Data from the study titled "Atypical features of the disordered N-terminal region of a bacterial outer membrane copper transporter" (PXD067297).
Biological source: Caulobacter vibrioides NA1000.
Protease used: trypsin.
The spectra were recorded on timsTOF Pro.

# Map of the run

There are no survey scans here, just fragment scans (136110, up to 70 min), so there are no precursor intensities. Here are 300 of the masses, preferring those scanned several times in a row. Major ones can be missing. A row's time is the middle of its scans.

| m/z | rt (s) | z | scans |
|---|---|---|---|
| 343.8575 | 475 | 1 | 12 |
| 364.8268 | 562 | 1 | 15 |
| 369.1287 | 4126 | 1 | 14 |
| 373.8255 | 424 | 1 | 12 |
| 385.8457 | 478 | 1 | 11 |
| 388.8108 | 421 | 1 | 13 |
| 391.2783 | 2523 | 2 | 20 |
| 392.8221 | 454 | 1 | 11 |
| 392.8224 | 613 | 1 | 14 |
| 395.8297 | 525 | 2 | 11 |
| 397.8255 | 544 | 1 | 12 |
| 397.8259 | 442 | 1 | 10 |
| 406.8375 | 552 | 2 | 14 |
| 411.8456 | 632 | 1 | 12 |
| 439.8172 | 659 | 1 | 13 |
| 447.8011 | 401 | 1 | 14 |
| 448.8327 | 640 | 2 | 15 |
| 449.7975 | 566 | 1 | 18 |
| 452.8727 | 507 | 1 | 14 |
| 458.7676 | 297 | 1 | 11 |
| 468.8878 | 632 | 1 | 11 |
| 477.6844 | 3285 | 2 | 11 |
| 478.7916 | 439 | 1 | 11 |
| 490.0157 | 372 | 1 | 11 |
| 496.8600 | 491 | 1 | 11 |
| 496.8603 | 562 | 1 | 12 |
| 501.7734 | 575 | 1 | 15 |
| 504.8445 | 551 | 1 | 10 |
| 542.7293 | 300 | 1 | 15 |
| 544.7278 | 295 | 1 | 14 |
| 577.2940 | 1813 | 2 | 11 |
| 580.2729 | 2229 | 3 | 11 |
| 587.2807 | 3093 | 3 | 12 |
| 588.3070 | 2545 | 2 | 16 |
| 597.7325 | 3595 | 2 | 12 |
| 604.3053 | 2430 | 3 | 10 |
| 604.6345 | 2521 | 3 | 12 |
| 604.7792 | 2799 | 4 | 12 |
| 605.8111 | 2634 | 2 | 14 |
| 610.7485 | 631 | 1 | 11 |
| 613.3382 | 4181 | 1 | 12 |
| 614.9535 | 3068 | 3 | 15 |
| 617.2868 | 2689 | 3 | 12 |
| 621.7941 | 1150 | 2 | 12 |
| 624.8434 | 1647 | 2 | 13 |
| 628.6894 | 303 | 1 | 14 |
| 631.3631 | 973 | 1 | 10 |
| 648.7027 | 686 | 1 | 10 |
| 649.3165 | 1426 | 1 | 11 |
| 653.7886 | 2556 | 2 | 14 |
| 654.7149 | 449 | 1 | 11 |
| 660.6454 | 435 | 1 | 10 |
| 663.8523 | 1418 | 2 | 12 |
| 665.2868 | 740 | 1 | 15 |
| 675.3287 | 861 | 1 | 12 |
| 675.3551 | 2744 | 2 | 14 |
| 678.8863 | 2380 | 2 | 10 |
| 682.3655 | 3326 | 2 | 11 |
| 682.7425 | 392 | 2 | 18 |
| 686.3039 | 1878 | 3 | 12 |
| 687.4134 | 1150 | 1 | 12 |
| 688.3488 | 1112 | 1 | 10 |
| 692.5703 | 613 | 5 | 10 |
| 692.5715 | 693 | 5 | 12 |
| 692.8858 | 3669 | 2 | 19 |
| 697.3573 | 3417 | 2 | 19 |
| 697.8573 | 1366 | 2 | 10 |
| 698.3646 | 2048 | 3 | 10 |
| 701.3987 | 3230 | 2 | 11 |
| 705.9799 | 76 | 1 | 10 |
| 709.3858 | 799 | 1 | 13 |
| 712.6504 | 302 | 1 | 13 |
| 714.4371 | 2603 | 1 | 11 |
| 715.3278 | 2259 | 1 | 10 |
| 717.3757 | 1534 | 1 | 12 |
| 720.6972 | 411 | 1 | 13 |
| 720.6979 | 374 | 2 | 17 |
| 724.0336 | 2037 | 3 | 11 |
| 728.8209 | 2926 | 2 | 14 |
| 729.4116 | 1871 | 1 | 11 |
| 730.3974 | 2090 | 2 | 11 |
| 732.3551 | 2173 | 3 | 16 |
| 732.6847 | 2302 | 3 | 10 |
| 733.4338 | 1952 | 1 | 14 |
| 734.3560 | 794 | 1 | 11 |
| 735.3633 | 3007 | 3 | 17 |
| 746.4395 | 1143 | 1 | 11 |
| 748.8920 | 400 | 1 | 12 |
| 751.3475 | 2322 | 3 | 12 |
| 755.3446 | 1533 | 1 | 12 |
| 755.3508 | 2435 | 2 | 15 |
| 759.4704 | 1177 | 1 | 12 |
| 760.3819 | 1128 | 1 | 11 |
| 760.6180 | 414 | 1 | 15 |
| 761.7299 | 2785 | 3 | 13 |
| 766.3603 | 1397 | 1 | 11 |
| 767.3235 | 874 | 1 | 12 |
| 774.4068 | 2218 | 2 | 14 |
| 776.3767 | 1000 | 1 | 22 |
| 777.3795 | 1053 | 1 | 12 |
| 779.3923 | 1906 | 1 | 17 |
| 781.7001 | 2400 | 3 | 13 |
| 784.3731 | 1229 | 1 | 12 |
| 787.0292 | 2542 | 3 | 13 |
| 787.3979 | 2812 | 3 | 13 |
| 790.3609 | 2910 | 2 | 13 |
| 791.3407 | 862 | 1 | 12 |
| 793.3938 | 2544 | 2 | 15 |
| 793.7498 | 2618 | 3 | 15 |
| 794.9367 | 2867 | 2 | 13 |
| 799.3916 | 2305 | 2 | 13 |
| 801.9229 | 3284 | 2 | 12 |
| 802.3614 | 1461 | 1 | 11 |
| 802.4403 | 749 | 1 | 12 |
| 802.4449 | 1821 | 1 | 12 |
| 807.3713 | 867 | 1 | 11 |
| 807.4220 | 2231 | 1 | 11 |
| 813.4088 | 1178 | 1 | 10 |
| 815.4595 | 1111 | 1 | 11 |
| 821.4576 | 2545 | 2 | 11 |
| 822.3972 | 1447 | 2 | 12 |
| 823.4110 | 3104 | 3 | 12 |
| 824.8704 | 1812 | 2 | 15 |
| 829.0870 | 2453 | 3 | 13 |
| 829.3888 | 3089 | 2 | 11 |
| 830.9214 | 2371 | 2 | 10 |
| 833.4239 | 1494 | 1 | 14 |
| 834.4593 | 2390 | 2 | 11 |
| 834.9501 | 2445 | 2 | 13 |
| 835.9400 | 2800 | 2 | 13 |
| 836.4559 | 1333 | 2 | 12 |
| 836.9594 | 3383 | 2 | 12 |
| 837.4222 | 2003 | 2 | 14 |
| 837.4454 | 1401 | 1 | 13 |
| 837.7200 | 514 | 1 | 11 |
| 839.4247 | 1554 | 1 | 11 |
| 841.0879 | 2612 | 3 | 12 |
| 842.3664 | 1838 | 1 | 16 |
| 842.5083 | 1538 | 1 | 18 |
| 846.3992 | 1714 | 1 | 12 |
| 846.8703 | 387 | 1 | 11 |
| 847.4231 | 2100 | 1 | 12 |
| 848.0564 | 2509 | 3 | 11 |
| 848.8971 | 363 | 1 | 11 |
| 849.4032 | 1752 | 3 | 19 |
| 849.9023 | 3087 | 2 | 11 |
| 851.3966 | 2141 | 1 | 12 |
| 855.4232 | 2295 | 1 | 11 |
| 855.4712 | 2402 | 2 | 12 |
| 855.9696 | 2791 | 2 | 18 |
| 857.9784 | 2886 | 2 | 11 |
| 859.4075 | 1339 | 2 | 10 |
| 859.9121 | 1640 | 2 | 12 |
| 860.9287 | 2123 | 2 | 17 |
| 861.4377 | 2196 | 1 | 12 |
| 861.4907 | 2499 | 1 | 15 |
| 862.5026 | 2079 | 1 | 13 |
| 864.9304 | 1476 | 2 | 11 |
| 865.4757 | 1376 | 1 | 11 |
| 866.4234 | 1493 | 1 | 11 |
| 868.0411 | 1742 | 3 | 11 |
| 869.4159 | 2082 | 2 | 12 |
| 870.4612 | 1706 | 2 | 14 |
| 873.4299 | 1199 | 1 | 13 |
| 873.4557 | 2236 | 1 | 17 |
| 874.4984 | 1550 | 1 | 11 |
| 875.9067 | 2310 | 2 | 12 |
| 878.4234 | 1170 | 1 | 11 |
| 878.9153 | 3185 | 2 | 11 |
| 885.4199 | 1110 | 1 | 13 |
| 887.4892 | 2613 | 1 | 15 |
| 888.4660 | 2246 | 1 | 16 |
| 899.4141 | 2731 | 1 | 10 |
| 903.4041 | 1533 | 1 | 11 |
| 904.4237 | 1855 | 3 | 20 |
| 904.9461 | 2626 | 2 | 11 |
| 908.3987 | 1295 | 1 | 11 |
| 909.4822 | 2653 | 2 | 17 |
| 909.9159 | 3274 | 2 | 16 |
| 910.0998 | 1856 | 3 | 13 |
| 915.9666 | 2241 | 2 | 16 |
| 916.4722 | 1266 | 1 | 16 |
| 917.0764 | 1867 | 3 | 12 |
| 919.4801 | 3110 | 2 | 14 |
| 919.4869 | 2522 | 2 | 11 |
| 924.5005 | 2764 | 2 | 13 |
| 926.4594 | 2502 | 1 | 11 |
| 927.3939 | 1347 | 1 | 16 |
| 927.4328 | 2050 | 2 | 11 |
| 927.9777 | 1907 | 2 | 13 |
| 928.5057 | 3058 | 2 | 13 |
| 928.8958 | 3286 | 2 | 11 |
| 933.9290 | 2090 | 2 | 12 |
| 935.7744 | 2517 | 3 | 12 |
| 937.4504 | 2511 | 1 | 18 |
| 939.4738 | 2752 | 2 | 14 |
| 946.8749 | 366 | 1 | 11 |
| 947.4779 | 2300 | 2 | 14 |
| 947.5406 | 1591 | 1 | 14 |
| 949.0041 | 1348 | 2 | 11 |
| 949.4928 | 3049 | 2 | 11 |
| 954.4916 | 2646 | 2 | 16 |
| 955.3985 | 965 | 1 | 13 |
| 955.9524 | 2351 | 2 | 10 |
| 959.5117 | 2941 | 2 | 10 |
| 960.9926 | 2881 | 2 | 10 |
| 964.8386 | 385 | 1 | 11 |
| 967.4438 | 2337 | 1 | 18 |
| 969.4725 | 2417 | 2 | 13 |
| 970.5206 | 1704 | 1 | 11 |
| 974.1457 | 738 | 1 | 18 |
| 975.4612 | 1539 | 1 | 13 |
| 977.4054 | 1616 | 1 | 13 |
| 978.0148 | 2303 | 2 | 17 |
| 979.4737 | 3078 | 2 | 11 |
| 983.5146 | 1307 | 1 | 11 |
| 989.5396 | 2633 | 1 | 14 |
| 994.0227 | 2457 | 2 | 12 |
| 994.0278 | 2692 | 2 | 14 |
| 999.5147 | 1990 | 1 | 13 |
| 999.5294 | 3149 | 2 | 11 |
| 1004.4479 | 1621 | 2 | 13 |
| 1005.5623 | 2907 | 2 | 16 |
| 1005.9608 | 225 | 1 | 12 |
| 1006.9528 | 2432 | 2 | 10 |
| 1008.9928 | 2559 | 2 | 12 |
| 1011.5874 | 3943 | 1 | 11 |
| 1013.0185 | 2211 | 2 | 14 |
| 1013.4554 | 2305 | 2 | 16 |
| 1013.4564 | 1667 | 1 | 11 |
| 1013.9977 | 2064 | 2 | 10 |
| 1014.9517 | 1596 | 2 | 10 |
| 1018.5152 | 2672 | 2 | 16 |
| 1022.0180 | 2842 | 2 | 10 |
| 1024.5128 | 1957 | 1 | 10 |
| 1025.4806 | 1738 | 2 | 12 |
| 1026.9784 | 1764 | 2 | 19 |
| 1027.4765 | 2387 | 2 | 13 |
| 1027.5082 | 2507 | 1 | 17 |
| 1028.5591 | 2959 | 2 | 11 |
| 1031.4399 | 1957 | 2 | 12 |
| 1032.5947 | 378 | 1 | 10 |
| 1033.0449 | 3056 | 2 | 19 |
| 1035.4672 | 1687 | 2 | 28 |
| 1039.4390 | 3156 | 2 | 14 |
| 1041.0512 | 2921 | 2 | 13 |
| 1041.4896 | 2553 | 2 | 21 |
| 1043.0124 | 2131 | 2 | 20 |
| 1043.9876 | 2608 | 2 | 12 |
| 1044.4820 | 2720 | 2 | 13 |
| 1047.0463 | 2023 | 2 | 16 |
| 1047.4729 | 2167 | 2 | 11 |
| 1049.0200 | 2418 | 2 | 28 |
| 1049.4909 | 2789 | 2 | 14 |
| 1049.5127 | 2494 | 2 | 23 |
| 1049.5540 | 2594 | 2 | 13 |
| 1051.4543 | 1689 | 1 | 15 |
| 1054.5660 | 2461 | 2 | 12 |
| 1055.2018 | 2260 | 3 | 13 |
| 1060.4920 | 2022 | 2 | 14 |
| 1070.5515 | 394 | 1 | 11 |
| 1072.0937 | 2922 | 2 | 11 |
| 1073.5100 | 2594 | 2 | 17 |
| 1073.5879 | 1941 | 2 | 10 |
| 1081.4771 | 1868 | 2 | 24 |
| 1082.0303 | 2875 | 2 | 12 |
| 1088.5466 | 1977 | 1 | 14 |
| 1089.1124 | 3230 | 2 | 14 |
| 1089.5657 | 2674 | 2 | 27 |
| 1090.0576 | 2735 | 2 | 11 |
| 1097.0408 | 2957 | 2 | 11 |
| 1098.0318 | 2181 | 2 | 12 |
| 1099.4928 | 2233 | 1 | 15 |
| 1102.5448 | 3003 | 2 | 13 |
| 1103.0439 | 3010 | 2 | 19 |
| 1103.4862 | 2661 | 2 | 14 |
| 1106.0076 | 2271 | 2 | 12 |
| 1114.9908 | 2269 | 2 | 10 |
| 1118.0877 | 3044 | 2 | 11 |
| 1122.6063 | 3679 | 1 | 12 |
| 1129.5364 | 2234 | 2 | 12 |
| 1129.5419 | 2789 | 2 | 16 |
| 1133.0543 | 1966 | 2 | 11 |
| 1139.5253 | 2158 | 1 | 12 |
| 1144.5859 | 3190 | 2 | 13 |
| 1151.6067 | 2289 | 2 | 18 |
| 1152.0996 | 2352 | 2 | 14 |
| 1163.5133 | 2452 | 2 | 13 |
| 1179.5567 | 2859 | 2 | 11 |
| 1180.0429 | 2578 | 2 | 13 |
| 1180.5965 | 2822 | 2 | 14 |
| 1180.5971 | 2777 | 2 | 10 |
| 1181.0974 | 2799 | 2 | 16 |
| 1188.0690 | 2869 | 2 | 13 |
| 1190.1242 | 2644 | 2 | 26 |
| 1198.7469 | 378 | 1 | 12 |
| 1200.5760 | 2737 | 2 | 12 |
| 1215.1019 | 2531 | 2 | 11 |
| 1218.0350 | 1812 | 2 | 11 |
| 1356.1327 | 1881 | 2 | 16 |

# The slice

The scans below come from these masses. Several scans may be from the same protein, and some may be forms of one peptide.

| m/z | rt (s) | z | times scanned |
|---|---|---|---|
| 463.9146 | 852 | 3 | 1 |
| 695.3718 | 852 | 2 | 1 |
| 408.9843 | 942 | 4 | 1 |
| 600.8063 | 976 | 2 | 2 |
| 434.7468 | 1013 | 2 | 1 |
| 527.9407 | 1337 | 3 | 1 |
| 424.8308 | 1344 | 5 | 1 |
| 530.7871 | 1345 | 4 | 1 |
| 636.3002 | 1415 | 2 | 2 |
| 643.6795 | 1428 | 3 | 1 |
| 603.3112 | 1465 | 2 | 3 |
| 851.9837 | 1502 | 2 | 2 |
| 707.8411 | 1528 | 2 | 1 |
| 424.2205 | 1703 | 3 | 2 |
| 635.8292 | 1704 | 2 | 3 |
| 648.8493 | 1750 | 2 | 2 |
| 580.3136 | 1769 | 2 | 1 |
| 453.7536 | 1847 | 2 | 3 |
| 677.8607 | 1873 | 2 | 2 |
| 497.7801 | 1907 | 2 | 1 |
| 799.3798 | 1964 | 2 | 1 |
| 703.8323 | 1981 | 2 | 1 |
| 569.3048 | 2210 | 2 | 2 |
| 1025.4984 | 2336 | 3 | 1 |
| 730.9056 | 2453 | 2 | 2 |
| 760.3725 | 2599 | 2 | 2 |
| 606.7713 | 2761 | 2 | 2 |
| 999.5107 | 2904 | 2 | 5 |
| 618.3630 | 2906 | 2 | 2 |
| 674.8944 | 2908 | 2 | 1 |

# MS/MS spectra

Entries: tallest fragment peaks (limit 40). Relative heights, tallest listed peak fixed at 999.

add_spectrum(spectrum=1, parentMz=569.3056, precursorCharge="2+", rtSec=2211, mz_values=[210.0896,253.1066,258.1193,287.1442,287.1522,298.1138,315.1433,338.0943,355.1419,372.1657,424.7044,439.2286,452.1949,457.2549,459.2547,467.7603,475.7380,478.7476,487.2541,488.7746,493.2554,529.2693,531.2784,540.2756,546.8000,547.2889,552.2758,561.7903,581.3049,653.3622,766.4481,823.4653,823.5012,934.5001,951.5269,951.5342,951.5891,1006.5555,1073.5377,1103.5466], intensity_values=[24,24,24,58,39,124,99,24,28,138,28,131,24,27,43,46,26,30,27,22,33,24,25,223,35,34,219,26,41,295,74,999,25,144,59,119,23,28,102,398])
Candidate: WQGLLTYTR [near certain]
From: TonB-dependent outer membrane channel HutA (hutA, A0A0H3CA06)
Marked peaks: 439.2286 is y3 | 540.2756 is y4 | 653.3622 is y5 | 766.4481 is y6 | 823.4653 is y7 | 951.5269 is y8 | 315.1433 is b2 | 372.1657 is b3 | 934.5001 is y8-NH3 | 298.1138 is b2-NH3 | 355.1419 is b3-NH3 | 581.3049 is b5-NH3 | 287.1522 is a2

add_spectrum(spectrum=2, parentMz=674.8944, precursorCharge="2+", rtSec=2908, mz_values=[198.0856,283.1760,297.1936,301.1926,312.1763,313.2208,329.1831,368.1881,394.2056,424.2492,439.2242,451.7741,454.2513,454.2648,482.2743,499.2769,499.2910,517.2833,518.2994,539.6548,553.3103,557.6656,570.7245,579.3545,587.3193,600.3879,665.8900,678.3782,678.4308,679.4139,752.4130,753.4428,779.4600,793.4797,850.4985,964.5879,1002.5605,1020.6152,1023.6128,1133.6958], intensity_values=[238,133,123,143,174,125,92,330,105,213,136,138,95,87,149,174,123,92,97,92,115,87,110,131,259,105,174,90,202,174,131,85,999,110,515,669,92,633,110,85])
Candidate: GTGLGLATVYGIVK [very likely]
From: histidine kinase (cckA, A0A0H3C8Q4)
Marked peaks: 579.3545 is y5 | 678.4308 is y6 | 779.4600 is y7 | 850.4985 is y8 | 1020.6152 is y10 | 1133.6958 is y11 | 329.1831 is b4 | 499.2910 is b6 | 198.0856 is b3-H2O | 368.1881 is b5-H2O | 665.8900 is prec-H2O^2+

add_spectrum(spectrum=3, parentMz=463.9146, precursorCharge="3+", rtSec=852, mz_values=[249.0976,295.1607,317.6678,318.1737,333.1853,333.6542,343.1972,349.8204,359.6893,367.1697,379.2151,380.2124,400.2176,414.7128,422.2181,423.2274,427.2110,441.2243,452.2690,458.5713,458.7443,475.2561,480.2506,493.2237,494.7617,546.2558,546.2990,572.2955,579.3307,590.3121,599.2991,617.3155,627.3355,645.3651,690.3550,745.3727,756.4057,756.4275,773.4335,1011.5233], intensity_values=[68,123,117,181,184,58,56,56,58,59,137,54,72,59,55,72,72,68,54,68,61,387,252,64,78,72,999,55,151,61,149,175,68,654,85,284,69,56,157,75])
Candidate: HQLTHQVAAASAR [near certain]
From: Cyclic-di-GMP phosphodiesterase, flagellum assembly factor TipF (tipF, A0A0H3C7P6)
Marked peaks: 333.1853 is y3 | 475.2561 is y5 | 546.2990 is y6 | 645.3651 is y7 | 773.4335 is y8 | 1011.5233 is y10 | 379.2151 is b3 | 480.2506 is b4 | 617.3155 is b5 | 745.3727 is b6 | 756.4057 is y8-NH3 | 249.0976 is b2-NH3 | 599.2991 is b5-H2O | 343.1972 is int QLT | 367.1697 is int THQ

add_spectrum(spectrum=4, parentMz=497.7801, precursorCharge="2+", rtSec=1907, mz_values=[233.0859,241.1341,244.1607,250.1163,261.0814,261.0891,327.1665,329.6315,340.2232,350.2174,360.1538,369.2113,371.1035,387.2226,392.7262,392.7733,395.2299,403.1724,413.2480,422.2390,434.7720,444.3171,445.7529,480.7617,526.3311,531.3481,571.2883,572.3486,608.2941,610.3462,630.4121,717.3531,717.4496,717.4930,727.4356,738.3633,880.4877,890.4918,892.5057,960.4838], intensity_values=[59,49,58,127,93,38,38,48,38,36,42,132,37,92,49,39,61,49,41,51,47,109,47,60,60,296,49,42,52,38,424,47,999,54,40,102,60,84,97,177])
Candidate: NYSVSLALK [near certain]
From: TonB-dependent outer membrane channel HutA (hutA, A0A0H3CA06)
Marked peaks: 444.3171 is y4 | 531.3481 is y5 | 630.4121 is y6 | 717.4496 is y7 | 350.2174 is y7-H2O^2+ | 261.0891 is b2-NH3 | 717.3531 is b7-H2O | 250.1163 is a2 | 387.2226 is int SVSL

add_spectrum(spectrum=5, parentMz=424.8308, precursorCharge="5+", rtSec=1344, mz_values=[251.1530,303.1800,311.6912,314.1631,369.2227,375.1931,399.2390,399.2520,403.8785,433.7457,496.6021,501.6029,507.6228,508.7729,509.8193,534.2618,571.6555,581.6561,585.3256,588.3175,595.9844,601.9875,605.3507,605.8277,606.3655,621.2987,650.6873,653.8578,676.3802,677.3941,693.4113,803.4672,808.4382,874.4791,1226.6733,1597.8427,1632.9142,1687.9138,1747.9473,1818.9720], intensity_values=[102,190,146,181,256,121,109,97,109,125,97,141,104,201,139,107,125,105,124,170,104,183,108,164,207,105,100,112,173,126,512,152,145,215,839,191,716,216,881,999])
Candidate: AVMADLHRPLAHDAPRPPR [near certain]
From: Anthranilate synthase component 1 (trpE, A0A0H3C9J6)
Marked peaks: 369.2227 is y3 | 311.6912 is y5^2+ | 693.4113 is y6 | 808.4382 is y7 | 508.7729 is y9^2+ | 1226.6733 is y11 | 1632.9142 is y14 | 1747.9473 is y15 | 874.4791 is y15^2+ | 1818.9720 is y16 | 650.6873 is y17^3+ | 588.3175 is b11^2+ | 605.3507 is y5-NH3 | 303.1800 is y5-NH3^2+ | 676.3802 is y6-NH3 | 534.2618 is int PLAHD

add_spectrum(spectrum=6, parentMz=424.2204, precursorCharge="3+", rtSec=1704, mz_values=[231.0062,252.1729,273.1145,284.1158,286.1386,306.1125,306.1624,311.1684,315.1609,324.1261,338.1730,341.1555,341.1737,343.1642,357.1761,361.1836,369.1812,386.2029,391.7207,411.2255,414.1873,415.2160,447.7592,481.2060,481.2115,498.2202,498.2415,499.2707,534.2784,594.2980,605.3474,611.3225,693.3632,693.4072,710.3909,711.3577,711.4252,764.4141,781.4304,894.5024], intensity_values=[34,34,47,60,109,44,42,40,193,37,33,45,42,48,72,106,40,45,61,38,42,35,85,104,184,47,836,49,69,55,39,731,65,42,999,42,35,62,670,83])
Candidate: FGGDLAVIHADR [near certain]
From: TonB-dependent outer membrane channel HutA (hutA, A0A0H3CA06)
Marked peaks: 361.1836 is y3 | 498.2415 is y4 | 611.3225 is y5 | 306.1624 is y5^2+ | 710.3909 is y6 | 781.4304 is y7 | 894.5024 is y8 | 447.7592 is y8^2+ | 273.1145 is y2-NH3 | 481.2115 is y4-NH3 | 594.2980 is y5-NH3 | 693.3632 is y6-NH3 | 764.4141 is y7-NH3 | 286.1386 is int GDL | 324.1261 is int HAD | 357.1761 is int GDLA

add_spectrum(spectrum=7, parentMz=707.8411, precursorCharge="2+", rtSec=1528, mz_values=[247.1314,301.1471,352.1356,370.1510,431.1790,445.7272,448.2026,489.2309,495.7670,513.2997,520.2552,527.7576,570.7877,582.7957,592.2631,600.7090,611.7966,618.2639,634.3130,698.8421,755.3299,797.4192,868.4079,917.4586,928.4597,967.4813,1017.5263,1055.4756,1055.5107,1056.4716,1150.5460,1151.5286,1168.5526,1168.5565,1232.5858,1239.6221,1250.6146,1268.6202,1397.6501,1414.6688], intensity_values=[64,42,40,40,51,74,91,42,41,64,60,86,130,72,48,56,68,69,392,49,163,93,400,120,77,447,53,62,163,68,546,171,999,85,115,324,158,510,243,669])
Candidate: YSHVMHIVSNVE [near certain]
From: Anthranilate synthase component 1 (trpE, A0A0H3C9J6)
Marked peaks: 247.1314 is y2 | 448.2026 is y4 | 797.4192 is y7 | 928.4597 is y8 | 582.7957 is y10^2+ | 618.2639 is b5 | 755.3299 is b6 | 868.4079 is b7 | 967.4813 is b8 | 527.7576 is b9^2+ | 1168.5565 is b10 | 634.3130 is b11^2+ | 431.1790 is y4-NH3 | 370.1510 is b3-H2O | 1150.5460 is b10-H2O | 1151.5286 is b10-NH3 | 1250.6146 is b11-NH3 | 698.8421 is prec-H2O^2+ | 1414.6688 is prec

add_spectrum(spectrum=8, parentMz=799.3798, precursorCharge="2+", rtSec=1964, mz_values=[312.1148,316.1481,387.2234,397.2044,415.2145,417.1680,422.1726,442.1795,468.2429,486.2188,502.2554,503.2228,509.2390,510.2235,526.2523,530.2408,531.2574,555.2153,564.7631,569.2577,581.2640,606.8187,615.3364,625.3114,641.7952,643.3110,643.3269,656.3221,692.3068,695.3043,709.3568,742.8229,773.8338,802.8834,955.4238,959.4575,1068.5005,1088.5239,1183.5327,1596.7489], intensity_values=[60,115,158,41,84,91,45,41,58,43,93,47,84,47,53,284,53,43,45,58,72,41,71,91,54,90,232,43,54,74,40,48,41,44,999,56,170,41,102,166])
Candidate: LSDVDLPYNAGDYR [near certain]
From: Polyprenyl-phosphate beta-D-glucosyltransferase (CCNA_02983, A0A0H3CC09)
Marked peaks: 510.2235 is y4 | 581.2640 is y5 | 695.3043 is y6 | 955.4238 is y8 | 1068.5005 is y9 | 1183.5327 is y10 | 641.7952 is y11^2+ | 742.8229 is y13^2+ | 316.1481 is b3 | 415.2145 is b4 | 530.2408 is b5 | 643.3269 is b6 | 1088.5239 is b10 | 526.2523 is y9-NH3^2+ | 397.2044 is b4-H2O | 625.3114 is b6-H2O | 387.2234 is a4 | 503.2228 is int PYNAG

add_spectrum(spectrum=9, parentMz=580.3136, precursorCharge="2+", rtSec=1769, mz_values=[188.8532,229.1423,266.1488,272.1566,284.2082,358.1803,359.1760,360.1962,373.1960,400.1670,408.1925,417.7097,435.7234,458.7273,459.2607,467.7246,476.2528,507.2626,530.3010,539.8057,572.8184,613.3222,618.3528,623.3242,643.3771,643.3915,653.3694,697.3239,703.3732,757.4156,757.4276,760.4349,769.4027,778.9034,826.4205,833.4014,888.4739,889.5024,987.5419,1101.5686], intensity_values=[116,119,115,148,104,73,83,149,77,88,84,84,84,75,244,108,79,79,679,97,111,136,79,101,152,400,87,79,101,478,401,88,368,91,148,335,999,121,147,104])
Candidate: TAVMNLAVNAR [near certain]
From: histidine kinase (cckA, A0A0H3C8Q4)
Marked peaks: 360.1962 is y3 | 459.2607 is y4 | 530.3010 is y5 | 643.3915 is y6 | 757.4276 is y7 | 888.4739 is y8 | 987.5419 is y9 | 272.1566 is b3

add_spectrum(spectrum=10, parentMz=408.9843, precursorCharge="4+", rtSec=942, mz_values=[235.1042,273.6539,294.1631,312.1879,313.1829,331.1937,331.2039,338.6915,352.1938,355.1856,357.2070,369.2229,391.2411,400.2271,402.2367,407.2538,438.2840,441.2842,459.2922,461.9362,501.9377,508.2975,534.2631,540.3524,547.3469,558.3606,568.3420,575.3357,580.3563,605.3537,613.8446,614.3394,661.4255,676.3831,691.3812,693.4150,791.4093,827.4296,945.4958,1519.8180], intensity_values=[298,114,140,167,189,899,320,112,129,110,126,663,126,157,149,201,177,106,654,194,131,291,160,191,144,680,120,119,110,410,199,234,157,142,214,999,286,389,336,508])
Candidate: LHRPLAHDAPRPPR [likely]
From: Anthranilate synthase component 1 (trpE, A0A0H3C9J6), if the peptide is right
Marked peaks: 369.2229 is y3 | 693.4150 is y6 | 945.4958 is y8 | 613.8446 is y11^2+ | 1519.8180 is y13 | 407.2538 is b3 | 352.1938 is y3-NH3 | 508.2975 is y4-NH3 | 605.3537 is y5-NH3 | 676.3831 is y6-NH3 | 338.6915 is y6-NH3^2+ | 791.4093 is y7-NH3 | 438.2840 is int RPLA | 534.2631 is int PLAHD

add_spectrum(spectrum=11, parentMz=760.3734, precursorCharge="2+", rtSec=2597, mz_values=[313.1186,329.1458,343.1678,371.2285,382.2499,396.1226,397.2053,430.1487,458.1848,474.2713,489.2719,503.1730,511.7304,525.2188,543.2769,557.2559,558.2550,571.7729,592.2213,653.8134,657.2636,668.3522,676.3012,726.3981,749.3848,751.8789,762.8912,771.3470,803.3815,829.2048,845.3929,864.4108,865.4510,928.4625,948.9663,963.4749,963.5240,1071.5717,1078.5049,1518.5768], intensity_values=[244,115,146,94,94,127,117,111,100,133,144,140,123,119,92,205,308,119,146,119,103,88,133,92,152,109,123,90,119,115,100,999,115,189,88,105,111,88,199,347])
Candidate: VNDLDVDFQDLAR [near certain]
From: Cyclic-di-GMP phosphodiesterase, flagellum assembly factor TipF (tipF, A0A0H3C7P6)
Marked peaks: 474.2713 is y4 | 749.3848 is y6 | 864.4108 is y7 | 963.4749 is y8 | 1078.5049 is y9 | 653.8134 is y11^2+ | 329.1458 is b3 | 557.2559 is b5 | 771.3470 is b7 | 458.1848 is int NDLD

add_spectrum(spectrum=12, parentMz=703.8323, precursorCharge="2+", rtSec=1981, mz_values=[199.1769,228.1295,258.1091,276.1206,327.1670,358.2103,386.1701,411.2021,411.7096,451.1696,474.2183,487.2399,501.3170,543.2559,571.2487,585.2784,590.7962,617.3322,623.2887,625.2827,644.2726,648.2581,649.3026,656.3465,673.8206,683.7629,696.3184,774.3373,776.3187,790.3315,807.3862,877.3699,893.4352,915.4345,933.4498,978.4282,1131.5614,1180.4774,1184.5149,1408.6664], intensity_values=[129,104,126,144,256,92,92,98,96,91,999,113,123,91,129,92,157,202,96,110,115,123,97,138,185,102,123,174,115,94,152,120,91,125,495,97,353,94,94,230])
Candidate: LLMATSGMQPTQE [near certain]
From: Parvulin-like PPIase (CCNA_01759, A0A0H3C8Y4)
Marked peaks: 276.1206 is y2 | 474.2183 is y4 | 790.3315 is y7 | 877.3699 is y8 | 978.4282 is y9 | 1180.4774 is y11 | 358.2103 is b3 | 617.3322 is b6 | 933.4498 is b9 | 1131.5614 is b11 | 258.1091 is y2-H2O | 656.3465 is b7-H2O | 915.4345 is b9-H2O | 199.1769 is a2 | 327.1670 is int QPT

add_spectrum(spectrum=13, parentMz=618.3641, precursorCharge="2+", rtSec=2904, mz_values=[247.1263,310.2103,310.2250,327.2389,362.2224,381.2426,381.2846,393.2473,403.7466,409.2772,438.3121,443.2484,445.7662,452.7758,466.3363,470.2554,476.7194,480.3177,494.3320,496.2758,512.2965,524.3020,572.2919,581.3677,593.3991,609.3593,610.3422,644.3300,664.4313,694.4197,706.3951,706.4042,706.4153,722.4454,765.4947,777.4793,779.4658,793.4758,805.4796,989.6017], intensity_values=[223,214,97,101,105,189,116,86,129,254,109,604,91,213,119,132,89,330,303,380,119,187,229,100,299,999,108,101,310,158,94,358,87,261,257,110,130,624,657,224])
Candidate: LAPIVVAEPVVE [very likely]
From: histidine kinase (cckA, A0A0H3C8Q4)
Marked peaks: 247.1263 is y2 | 443.2484 is y4 | 572.2919 is y5 | 494.3320 is b5 | 593.3991 is b6 | 664.4313 is b7 | 793.4758 is b8 | 989.6017 is b10 | 466.3363 is a5 | 609.3593 is prec-H2O^2+ | 310.2103 is int PIV | 409.2772 is int PIVV | 480.3177 is int PIVVA

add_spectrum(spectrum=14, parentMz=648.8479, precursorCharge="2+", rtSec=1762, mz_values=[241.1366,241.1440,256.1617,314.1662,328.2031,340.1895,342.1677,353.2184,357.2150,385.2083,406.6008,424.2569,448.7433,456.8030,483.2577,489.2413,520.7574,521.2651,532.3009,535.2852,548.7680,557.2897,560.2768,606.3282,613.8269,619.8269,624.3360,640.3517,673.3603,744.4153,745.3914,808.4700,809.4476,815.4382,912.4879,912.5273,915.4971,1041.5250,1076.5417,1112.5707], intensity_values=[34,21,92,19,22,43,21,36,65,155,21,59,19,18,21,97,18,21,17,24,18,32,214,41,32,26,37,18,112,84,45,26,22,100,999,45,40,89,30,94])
Candidate: ALAEPAALAAADGR [near certain]
From: histidine kinase (cckA, A0A0H3C8Q4)
Marked peaks: 489.2413 is y5 | 560.2768 is y6 | 673.3603 is y7 | 815.4382 is y9 | 912.4879 is y10 | 1041.5250 is y11 | 521.2651 is y11^2+ | 1112.5707 is y12 | 256.1617 is b3 | 385.2083 is b4 | 624.3360 is b7 | 535.2852 is b6-H2O | 606.3282 is b7-H2O | 357.2150 is a4 | 353.2184 is int PAAL | 424.2569 is int PAALA

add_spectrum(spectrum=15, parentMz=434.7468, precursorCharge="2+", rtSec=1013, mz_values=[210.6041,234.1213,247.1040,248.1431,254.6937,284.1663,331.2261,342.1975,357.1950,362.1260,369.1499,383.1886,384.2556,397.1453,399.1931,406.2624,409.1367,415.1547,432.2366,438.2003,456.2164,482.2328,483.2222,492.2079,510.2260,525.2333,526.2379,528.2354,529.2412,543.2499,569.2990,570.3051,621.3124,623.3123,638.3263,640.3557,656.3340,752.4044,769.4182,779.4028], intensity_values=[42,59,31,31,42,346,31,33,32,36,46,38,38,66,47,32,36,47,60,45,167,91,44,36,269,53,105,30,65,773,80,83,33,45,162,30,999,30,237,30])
Candidate: VLLSGDHK [near certain]
From: tRNA (guanine-N(1)-)-methyltransferase (trmD, Q9ABM9)
Marked peaks: 284.1663 is y2 | 399.1931 is y3 | 456.2164 is y4 | 543.2499 is y5 | 656.3340 is y6 | 769.4182 is y7 | 438.2003 is y4-H2O | 525.2333 is y5-H2O | 638.3263 is y6-H2O | 752.4044 is y7-NH3 | 397.1453 is int SGDH

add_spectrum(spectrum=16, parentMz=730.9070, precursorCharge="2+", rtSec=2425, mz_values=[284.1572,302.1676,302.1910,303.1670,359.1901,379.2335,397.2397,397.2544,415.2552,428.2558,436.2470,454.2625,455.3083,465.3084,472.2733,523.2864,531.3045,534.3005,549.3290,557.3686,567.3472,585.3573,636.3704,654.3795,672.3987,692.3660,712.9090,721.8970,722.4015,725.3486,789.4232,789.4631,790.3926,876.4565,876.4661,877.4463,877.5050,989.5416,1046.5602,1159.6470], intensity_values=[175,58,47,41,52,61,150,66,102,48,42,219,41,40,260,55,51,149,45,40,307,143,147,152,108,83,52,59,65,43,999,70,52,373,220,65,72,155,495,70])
Candidate: SLTLGLSPGTPVYR [near certain]
From: GntR-family transcriptional regulator (CCNA_00454, A0A0H3C5X5)
Marked peaks: 534.3005 is y4 | 692.3660 is y6 | 789.4232 is y7 | 876.4565 is y8 | 989.5416 is y9 | 1046.5602 is y10 | 1159.6470 is y11 | 302.1676 is b3 | 415.2552 is b4 | 472.2733 is b5 | 585.3573 is b6 | 672.3987 is b7 | 284.1572 is b3-H2O | 397.2397 is b4-H2O | 454.2625 is b5-H2O | 567.3472 is b6-H2O | 654.3795 is b7-H2O | 721.8970 is prec-H2O^2+ | 722.4015 is prec-NH3^2+

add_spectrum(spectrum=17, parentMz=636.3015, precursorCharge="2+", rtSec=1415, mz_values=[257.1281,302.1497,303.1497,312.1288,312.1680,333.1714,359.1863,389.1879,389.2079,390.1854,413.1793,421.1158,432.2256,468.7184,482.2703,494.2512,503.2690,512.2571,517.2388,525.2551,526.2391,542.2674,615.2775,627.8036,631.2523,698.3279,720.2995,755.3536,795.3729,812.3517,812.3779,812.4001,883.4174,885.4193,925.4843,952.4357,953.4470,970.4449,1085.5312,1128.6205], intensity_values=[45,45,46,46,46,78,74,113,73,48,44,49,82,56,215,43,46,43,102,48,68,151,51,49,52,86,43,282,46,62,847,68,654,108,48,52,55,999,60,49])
Candidate: GMLSAGGTDYTAK [near certain]
From: histidine kinase (cckA, A0A0H3C8Q4)
Marked peaks: 482.2703 is y4 | 698.3279 is y6 | 755.3536 is y7 | 812.3779 is y8 | 883.4174 is y9 | 970.4449 is y10 | 542.2674 is y11^2+ | 302.1497 is b3 | 389.1879 is b4 | 517.2388 is b6 | 952.4357 is y10-H2O | 953.4470 is y10-H2O isotope

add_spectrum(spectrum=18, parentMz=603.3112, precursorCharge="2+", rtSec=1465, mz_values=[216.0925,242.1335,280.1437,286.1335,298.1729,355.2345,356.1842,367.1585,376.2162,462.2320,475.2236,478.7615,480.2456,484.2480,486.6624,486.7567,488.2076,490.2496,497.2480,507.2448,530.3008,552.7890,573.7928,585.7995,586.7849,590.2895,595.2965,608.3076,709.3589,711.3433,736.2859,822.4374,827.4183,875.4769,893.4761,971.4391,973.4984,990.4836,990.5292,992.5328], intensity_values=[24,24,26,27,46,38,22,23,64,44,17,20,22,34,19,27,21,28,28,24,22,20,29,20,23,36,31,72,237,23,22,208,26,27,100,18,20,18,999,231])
Candidate: TNPALTTMTGAK [near certain]
From: histidine kinase (cckA, A0A0H3C8Q4)
Marked peaks: 376.2162 is y4 | 608.3076 is y6 | 709.3589 is y7 | 822.4374 is y8 | 893.4761 is y9 | 990.5292 is y10 | 552.7890 is y11^2+ | 973.4984 is y10-NH3 | 367.1585 is b4-NH3 | 480.2456 is b5-NH3

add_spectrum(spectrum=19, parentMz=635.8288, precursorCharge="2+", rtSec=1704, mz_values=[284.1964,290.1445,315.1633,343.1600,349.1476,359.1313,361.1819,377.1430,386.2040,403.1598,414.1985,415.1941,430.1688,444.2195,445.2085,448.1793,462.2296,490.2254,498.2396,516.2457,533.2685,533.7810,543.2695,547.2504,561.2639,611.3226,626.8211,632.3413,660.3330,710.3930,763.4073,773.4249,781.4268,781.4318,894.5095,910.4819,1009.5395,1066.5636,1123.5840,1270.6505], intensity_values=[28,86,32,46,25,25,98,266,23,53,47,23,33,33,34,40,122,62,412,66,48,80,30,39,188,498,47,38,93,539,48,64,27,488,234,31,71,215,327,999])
The same neutral mass as scan 6, at another charge and at about the same time. Recurring here: scan 6's y3, y4, y5, y6, y7 and y8.
Candidate: FGGDLAVIHADR [near certain]
From: TonB-dependent outer membrane channel HutA (hutA, A0A0H3CA06)
Marked peaks: 290.1445 is y2 | 361.1819 is y3 | 498.2396 is y4 | 611.3226 is y5 | 710.3930 is y6 | 781.4318 is y7 | 894.5095 is y8 | 1009.5395 is y9 | 1066.5636 is y10 | 533.7810 is y10^2+ | 1123.5840 is y11 | 377.1430 is b4 | 490.2254 is b5 | 561.2639 is b6 | 660.3330 is b7 | 773.4249 is b8 | 910.4819 is b9 | 763.4073 is y7-H2O | 359.1313 is b4-H2O | 349.1476 is a4 | 462.2296 is a5 | 533.2685 is a6 | 632.3413 is a7 | 626.8211 is prec-H2O^2+ | 1270.6505 is prec | 284.1964 is int LAV | 343.1600 is int GGDL

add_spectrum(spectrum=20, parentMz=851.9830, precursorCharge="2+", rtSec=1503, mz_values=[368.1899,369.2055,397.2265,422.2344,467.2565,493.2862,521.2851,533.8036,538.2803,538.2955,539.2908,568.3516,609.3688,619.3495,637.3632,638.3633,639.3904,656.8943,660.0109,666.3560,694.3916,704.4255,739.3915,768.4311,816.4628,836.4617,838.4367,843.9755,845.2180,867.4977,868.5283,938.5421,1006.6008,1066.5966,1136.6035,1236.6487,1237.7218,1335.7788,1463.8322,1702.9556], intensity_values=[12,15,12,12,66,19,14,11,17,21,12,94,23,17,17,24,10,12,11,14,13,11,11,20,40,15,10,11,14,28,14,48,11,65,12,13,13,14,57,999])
Candidate: APAGAVAVQAVAEPAKPR [near certain]
From: histidine kinase (cckA, A0A0H3C8Q4)
Marked peaks: 568.3516 is y5 | 768.4311 is y7 | 867.4977 is y8 | 938.5421 is y9 | 1066.5966 is y10 | 533.8036 is y10^2+ | 1335.7788 is y13 | 1463.8322 is y15 | 816.4628 is y17^2+ | 368.1899 is b5 | 467.2565 is b6 | 538.2955 is b7 | 637.3632 is b8 | 836.4617 is b10 | 619.3495 is b8-H2O | 609.3688 is a8 | 1702.9556 is prec

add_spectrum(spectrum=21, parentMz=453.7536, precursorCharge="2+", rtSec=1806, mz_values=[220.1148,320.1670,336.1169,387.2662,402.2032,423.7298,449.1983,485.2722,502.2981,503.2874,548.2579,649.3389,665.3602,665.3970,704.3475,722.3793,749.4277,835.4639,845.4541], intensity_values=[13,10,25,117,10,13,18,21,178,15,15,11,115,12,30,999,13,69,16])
Candidate: ALGYDLVR [near certain]
From: Anthranilate synthase component 1 (trpE, A0A0H3C9J6)
Marked peaks: 387.2662 is y3 | 502.2981 is y4 | 665.3602 is y5 | 722.3793 is y6 | 835.4639 is y7 | 485.2722 is y4-NH3 | 336.1169 is int GYD | 449.1983 is int LGYD

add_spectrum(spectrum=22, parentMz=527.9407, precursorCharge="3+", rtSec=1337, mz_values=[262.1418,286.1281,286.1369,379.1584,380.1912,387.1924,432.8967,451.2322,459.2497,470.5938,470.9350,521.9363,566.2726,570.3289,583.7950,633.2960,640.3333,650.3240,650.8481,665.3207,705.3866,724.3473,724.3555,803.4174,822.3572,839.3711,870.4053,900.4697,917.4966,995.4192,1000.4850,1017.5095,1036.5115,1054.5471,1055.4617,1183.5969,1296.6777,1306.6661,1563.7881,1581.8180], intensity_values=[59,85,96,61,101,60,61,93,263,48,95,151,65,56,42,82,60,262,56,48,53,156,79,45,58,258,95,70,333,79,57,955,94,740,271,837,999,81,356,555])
Candidate: DGLLEHPQYTRPR [very likely]
From: tRNA (guanine-N(1)-)-methyltransferase (trmD, Q9ABM9)
Marked peaks: 917.4966 is y7 | 459.2497 is y7^2+ | 1054.5471 is y8 | 1183.5969 is y9 | 1296.6777 is y10 | 432.8967 is y10^3+ | 705.3866 is y11^2+ | 470.5938 is y11^3+ | 286.1369 is b3 | 665.3207 is b6 | 803.4174 is y6-NH3 | 900.4697 is y7-NH3 | 583.7950 is y9-NH3^2+ | 640.3333 is y10-NH3^2+ | 521.9363 is prec-H2O^3+ | 1581.8180 is prec | 380.1912 is int LEH

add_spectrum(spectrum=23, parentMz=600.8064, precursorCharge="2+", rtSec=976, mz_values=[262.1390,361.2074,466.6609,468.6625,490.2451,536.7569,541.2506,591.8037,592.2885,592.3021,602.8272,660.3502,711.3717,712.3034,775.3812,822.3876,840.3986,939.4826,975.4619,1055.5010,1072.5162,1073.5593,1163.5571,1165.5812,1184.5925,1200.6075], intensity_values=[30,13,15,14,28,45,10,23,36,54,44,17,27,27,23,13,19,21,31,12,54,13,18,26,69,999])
Candidate: KPEADAVEVDK [near certain]
From: TonB-dependent outer membrane channel HutA (hutA, A0A0H3CA06)
Marked peaks: 262.1390 is y2 | 361.2074 is y3 | 490.2451 is y4 | 660.3502 is y6 | 775.3812 is y7 | 975.4619 is y9 | 1072.5162 is y10 | 536.7569 is y10^2+ | 711.3717 is b7 | 840.3986 is b8 | 939.4826 is b9 | 1055.5010 is y10-NH3 | 822.3876 is b8-H2O | 591.8037 is prec-H2O^2+ | 592.3021 is prec-NH3^2+ | 1200.6075 is prec

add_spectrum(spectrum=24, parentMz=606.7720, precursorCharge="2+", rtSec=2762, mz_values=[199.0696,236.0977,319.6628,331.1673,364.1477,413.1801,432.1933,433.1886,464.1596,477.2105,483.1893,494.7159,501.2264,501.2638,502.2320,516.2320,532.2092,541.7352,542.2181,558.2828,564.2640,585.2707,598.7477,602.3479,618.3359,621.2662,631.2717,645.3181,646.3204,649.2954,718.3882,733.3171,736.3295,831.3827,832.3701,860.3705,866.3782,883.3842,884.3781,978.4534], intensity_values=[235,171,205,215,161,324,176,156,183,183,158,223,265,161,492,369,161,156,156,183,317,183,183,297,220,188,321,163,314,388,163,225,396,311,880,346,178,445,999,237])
Candidate: SLEPAFDAFSE [likely]
From: Anthranilate synthase component 1 (trpE, A0A0H3C9J6), if the peptide is right
Marked peaks: 883.3842 is y8 | 645.3181 is b6 | 831.3827 is b8 | 978.4534 is b9 | 364.1477 is y3-H2O

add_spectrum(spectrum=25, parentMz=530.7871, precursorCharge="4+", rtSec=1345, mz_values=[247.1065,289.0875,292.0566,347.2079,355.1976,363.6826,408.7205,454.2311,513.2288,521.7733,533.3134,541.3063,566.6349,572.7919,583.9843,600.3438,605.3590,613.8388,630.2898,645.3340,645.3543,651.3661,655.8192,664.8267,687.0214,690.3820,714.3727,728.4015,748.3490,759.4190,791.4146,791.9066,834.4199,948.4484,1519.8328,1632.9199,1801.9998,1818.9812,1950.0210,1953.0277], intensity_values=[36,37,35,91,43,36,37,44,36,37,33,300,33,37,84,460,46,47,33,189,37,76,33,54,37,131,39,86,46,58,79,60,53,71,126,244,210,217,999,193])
Candidate: AVMADLHRPLAHDAPRPPR [very likely]
From: Anthranilate synthase component 1 (trpE, A0A0H3C9J6)
Marked peaks: 347.2079 is y6^2+ | 613.8388 is y11^2+ | 1519.8328 is y13 | 1632.9199 is y14 | 1818.9812 is y16 | 1950.0210 is y17 | 605.3590 is y5-NH3 | 791.4146 is y7-NH3

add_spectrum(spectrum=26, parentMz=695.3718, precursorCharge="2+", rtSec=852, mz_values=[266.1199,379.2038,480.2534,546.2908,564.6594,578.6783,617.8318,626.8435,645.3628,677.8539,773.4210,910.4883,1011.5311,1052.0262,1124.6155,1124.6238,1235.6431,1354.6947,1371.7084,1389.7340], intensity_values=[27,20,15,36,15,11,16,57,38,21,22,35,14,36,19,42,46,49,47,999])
The same neutral mass as scan 3, at another charge and at about the same time. Recurring here: that scan's b4, y6, y7, y8 and y10.
Candidate: HQLTHQVAAASAR [near certain]
From: Cyclic-di-GMP phosphodiesterase, flagellum assembly factor TipF (tipF, A0A0H3C7P6)
Marked peaks: 546.2908 is y6 | 645.3628 is y7 | 773.4210 is y8 | 910.4883 is y9 | 1011.5311 is y10 | 1124.6155 is y11 | 626.8435 is y12^2+ | 266.1199 is b2 | 379.2038 is b3 | 480.2534 is b4 | 1235.6431 is y12-NH3 | 617.8318 is y12-H2O^2+ | 1389.7340 is prec

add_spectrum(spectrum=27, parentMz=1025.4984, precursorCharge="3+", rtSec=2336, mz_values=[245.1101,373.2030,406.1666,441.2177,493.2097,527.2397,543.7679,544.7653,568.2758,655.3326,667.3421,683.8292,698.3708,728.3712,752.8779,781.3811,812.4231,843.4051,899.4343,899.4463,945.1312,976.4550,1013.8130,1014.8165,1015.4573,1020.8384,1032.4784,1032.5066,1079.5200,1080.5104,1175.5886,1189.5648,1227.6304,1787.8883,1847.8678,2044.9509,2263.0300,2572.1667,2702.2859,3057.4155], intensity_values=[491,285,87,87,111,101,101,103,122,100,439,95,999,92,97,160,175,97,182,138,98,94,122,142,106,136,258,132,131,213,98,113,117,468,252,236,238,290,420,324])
Candidate: APSPSQVNTGFSNPVSNYQSISNPDLKPE [very likely]
From: TonB-dependent outer membrane channel HutA (hutA, A0A0H3CA06)
Marked peaks: 245.1101 is y2 | 373.2030 is y3 | 698.3708 is y6 | 812.4231 is y7 | 899.4463 is y8 | 1227.6304 is y11 | 752.8779 is y13^2+ | 1787.8883 is y16 | 568.2758 is b6 | 667.3421 is b7 | 781.3811 is b8 | 1847.8678 is b18 | 2263.0300 is b22 | 2702.2859 is b26 | 441.2177 is y8-H2O^2+ | 2044.9509 is b20-H2O | 2572.1667 is b25-NH3

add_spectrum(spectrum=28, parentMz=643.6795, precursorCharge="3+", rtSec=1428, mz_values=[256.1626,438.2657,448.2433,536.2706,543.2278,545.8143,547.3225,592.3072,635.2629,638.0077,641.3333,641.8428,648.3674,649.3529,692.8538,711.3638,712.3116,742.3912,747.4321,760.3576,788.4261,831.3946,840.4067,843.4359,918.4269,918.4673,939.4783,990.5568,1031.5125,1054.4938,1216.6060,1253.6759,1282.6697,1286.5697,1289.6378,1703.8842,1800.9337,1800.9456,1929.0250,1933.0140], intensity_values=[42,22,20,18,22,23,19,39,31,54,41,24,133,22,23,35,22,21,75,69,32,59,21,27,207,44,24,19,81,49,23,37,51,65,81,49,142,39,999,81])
Compared with scan 23, this peptide measures about 728.42 Da heavier. Recurring here: scan 23's b7, b8 and b9. Moved by the same mass: scan 23's y2 to 990.5568 (y9 here), y9 to 1703.8842 (y16 here), y10 to 1800.9337 (y17 here).
Candidate: KPEADAVEVDKVTVTATR [near certain]
From: TonB-dependent outer membrane channel HutA (hutA, A0A0H3CA06)
Marked peaks: 448.2433 is y4 | 547.3225 is y5 | 648.3674 is y6 | 747.4321 is y7 | 438.2657 is y8^2+ | 990.5568 is y9 | 1703.8842 is y16 | 1800.9337 is y17 | 711.3638 is b7 | 840.4067 is b8 | 939.4783 is b9 | 1054.4938 is b10 | 641.3333 is b12^2+ | 843.4359 is y16-H2O^2+ | 638.0077 is prec-NH3^3+ | 1929.0250 is prec

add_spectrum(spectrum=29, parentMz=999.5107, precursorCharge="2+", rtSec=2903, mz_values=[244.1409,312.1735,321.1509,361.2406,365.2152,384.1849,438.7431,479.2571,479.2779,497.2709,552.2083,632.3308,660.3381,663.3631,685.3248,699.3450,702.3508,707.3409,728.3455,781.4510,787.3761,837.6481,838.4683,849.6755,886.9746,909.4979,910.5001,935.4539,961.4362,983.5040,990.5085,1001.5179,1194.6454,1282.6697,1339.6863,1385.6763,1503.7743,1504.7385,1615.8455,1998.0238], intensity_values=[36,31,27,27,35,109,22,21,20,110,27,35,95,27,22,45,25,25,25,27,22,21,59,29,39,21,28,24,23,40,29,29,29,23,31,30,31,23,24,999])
Candidate: GPASALYGSDGLAGSVSFITK [very likely]
From: TonB-dependent outer membrane channel HutA (hutA, A0A0H3CA06)
Marked peaks: 361.2406 is y3 | 781.4510 is y7 | 838.4683 is y8 | 909.4979 is y9 | 1194.6454 is y12 | 886.9746 is y18^2+ | 384.1849 is b5 | 497.2709 is b6 | 660.3381 is b7 | 632.3308 is y13-H2O^2+ | 479.2571 is b6-H2O | 699.3450 is b8-H2O | 1385.6763 is b16-H2O | 990.5085 is prec-H2O^2+ | 1998.0238 is prec

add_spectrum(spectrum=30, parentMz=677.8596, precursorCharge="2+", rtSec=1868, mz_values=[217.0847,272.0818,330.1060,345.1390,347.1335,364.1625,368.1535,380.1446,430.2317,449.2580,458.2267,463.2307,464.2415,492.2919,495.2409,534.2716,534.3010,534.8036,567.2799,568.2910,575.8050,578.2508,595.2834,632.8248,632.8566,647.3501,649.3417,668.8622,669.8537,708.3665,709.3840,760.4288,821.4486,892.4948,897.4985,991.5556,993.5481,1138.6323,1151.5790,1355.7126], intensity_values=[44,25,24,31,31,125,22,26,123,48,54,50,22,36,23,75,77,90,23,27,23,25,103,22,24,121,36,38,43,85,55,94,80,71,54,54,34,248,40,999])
Candidate: TDAGLHLIAVC[Carbamidomethyl]GK [near certain]
From: Parvulin-like PPIase (CCNA_01759, A0A0H3C8Y4)
Marked peaks: 364.1625 is y3 | 463.2307 is y4 | 534.2716 is y5 | 647.3501 is y6 | 760.4288 is y7 | 897.4985 is y8 | 449.2580 is y8^2+ | 534.3010 is y10^2+ | 1138.6323 is y11 | 217.0847 is b2 | 345.1390 is b4 | 458.2267 is b5 | 595.2834 is b6 | 708.3665 is b7 | 821.4486 is b8 | 892.4948 is b9 | 991.5556 is b10 | 1151.5790 is b11 | 347.1335 is y3-NH3 | 993.5481 is y9-NH3 | 430.2317 is a5 | 668.8622 is prec-H2O^2+ | 534.8036 is y10^2+ isotope

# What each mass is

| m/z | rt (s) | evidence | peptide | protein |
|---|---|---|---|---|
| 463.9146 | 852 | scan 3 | HQLTHQVAAASAR | tipF |
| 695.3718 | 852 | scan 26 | HQLTHQVAAASAR | tipF |
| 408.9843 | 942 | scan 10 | LHRPLAHDAPRPPR (uncertain) | trpE, if the peptide is right |
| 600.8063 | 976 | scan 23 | KPEADAVEVDK | hutA |
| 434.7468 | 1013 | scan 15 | VLLSGDHK | trmD |
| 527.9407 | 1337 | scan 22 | DGLLEHPQYTRPR | trmD |
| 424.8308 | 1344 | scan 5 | AVMADLHRPLAHDAPRPPR | trpE |
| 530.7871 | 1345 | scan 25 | AVMADLHRPLAHDAPRPPR | trpE |
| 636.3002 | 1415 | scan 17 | GMLSAGGTDYTAK | cckA |
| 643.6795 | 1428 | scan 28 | KPEADAVEVDKVTVTATR | hutA |
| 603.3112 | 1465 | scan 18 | TNPALTTMTGAK | cckA |
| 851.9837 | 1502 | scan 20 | APAGAVAVQAVAEPAKPR | cckA |
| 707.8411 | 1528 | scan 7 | YSHVMHIVSNVE | trpE |
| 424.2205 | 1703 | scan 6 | FGGDLAVIHADR | hutA |
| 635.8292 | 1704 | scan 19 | FGGDLAVIHADR | hutA |
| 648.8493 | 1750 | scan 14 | ALAEPAALAAADGR | cckA |
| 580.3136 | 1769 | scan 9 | TAVMNLAVNAR | cckA |
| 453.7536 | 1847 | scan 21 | ALGYDLVR | trpE |
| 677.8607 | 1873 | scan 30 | TDAGLHLIAVC[Carbamidomethyl]GK | Parvulin-like PPIase (A0A0H3C8Y4) |
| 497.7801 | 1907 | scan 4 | NYSVSLALK | hutA |
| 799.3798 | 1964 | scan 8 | LSDVDLPYNAGDYR | Polyprenyl-phosphate beta-D-glucosyltransferase (A0A0H3CC09) |
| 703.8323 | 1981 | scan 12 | LLMATSGMQPTQE | Parvulin-like PPIase (A0A0H3C8Y4) |
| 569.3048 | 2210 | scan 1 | WQGLLTYTR | hutA |
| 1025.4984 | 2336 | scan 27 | APSPSQVNTGFSNPVSNYQSISNPDLKPE | hutA |
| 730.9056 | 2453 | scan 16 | SLTLGLSPGTPVYR | GntR-family transcriptional regulator (A0A0H3C5X5) |
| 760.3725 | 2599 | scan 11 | VNDLDVDFQDLAR | tipF |
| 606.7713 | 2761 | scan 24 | SLEPAFDAFSE (uncertain) | trpE, if the peptide is right |
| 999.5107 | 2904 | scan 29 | GPASALYGSDGLAGSVSFITK | hutA |
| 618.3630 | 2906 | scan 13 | LAPIVVAEPVVE | cckA |
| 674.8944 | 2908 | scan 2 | GTGLGLATVYGIVK | cckA |

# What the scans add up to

- Scans 1, 4, 6, 19, 23, 27, 28 and 29: 7 peptides of TonB-dependent outer membrane channel HutA (hutA, A0A0H3CA06). These scans cover residues 28-45, 156-176, 216-224, 495-523, 639-650 and 724-732 of its 733 residues.
- Scans 2, 9, 13, 14, 17, 18 and 20: 7 peptides of histidine kinase (cckA, A0A0H3C8Q4). These scans cover residues 88-101, 143-155, 168-179, 224-235, 426-436, 505-518 and 545-562 of its 691 residues.
- Scans 3, 11 and 26: 2 peptides of Cyclic-di-GMP phosphodiesterase, flagellum assembly factor TipF (tipF, A0A0H3C7P6). These scans cover residues 154-166 and 333-345 of its 452 residues.
- Scans 5, 7, 21 and 25: 3 peptides of Anthranilate synthase component 1 (trpE, A0A0H3C9J6). These scans cover residues 129-136, 199-217 and 388-399 of its 513 residues. Scans 10 and 24 may belong here too.
- Scans 12 and 30: 2 peptides of Parvulin-like PPIase (CCNA_01759, A0A0H3C8Y4). These scans cover residues 77-89 and 395-407 of its 449 residues.
- Scans 15 and 22: 2 peptides of tRNA (guanine-N(1)-)-methyltransferase (trmD, Q9ABM9). These scans cover residues 173-185 and 195-202 of its 245 residues.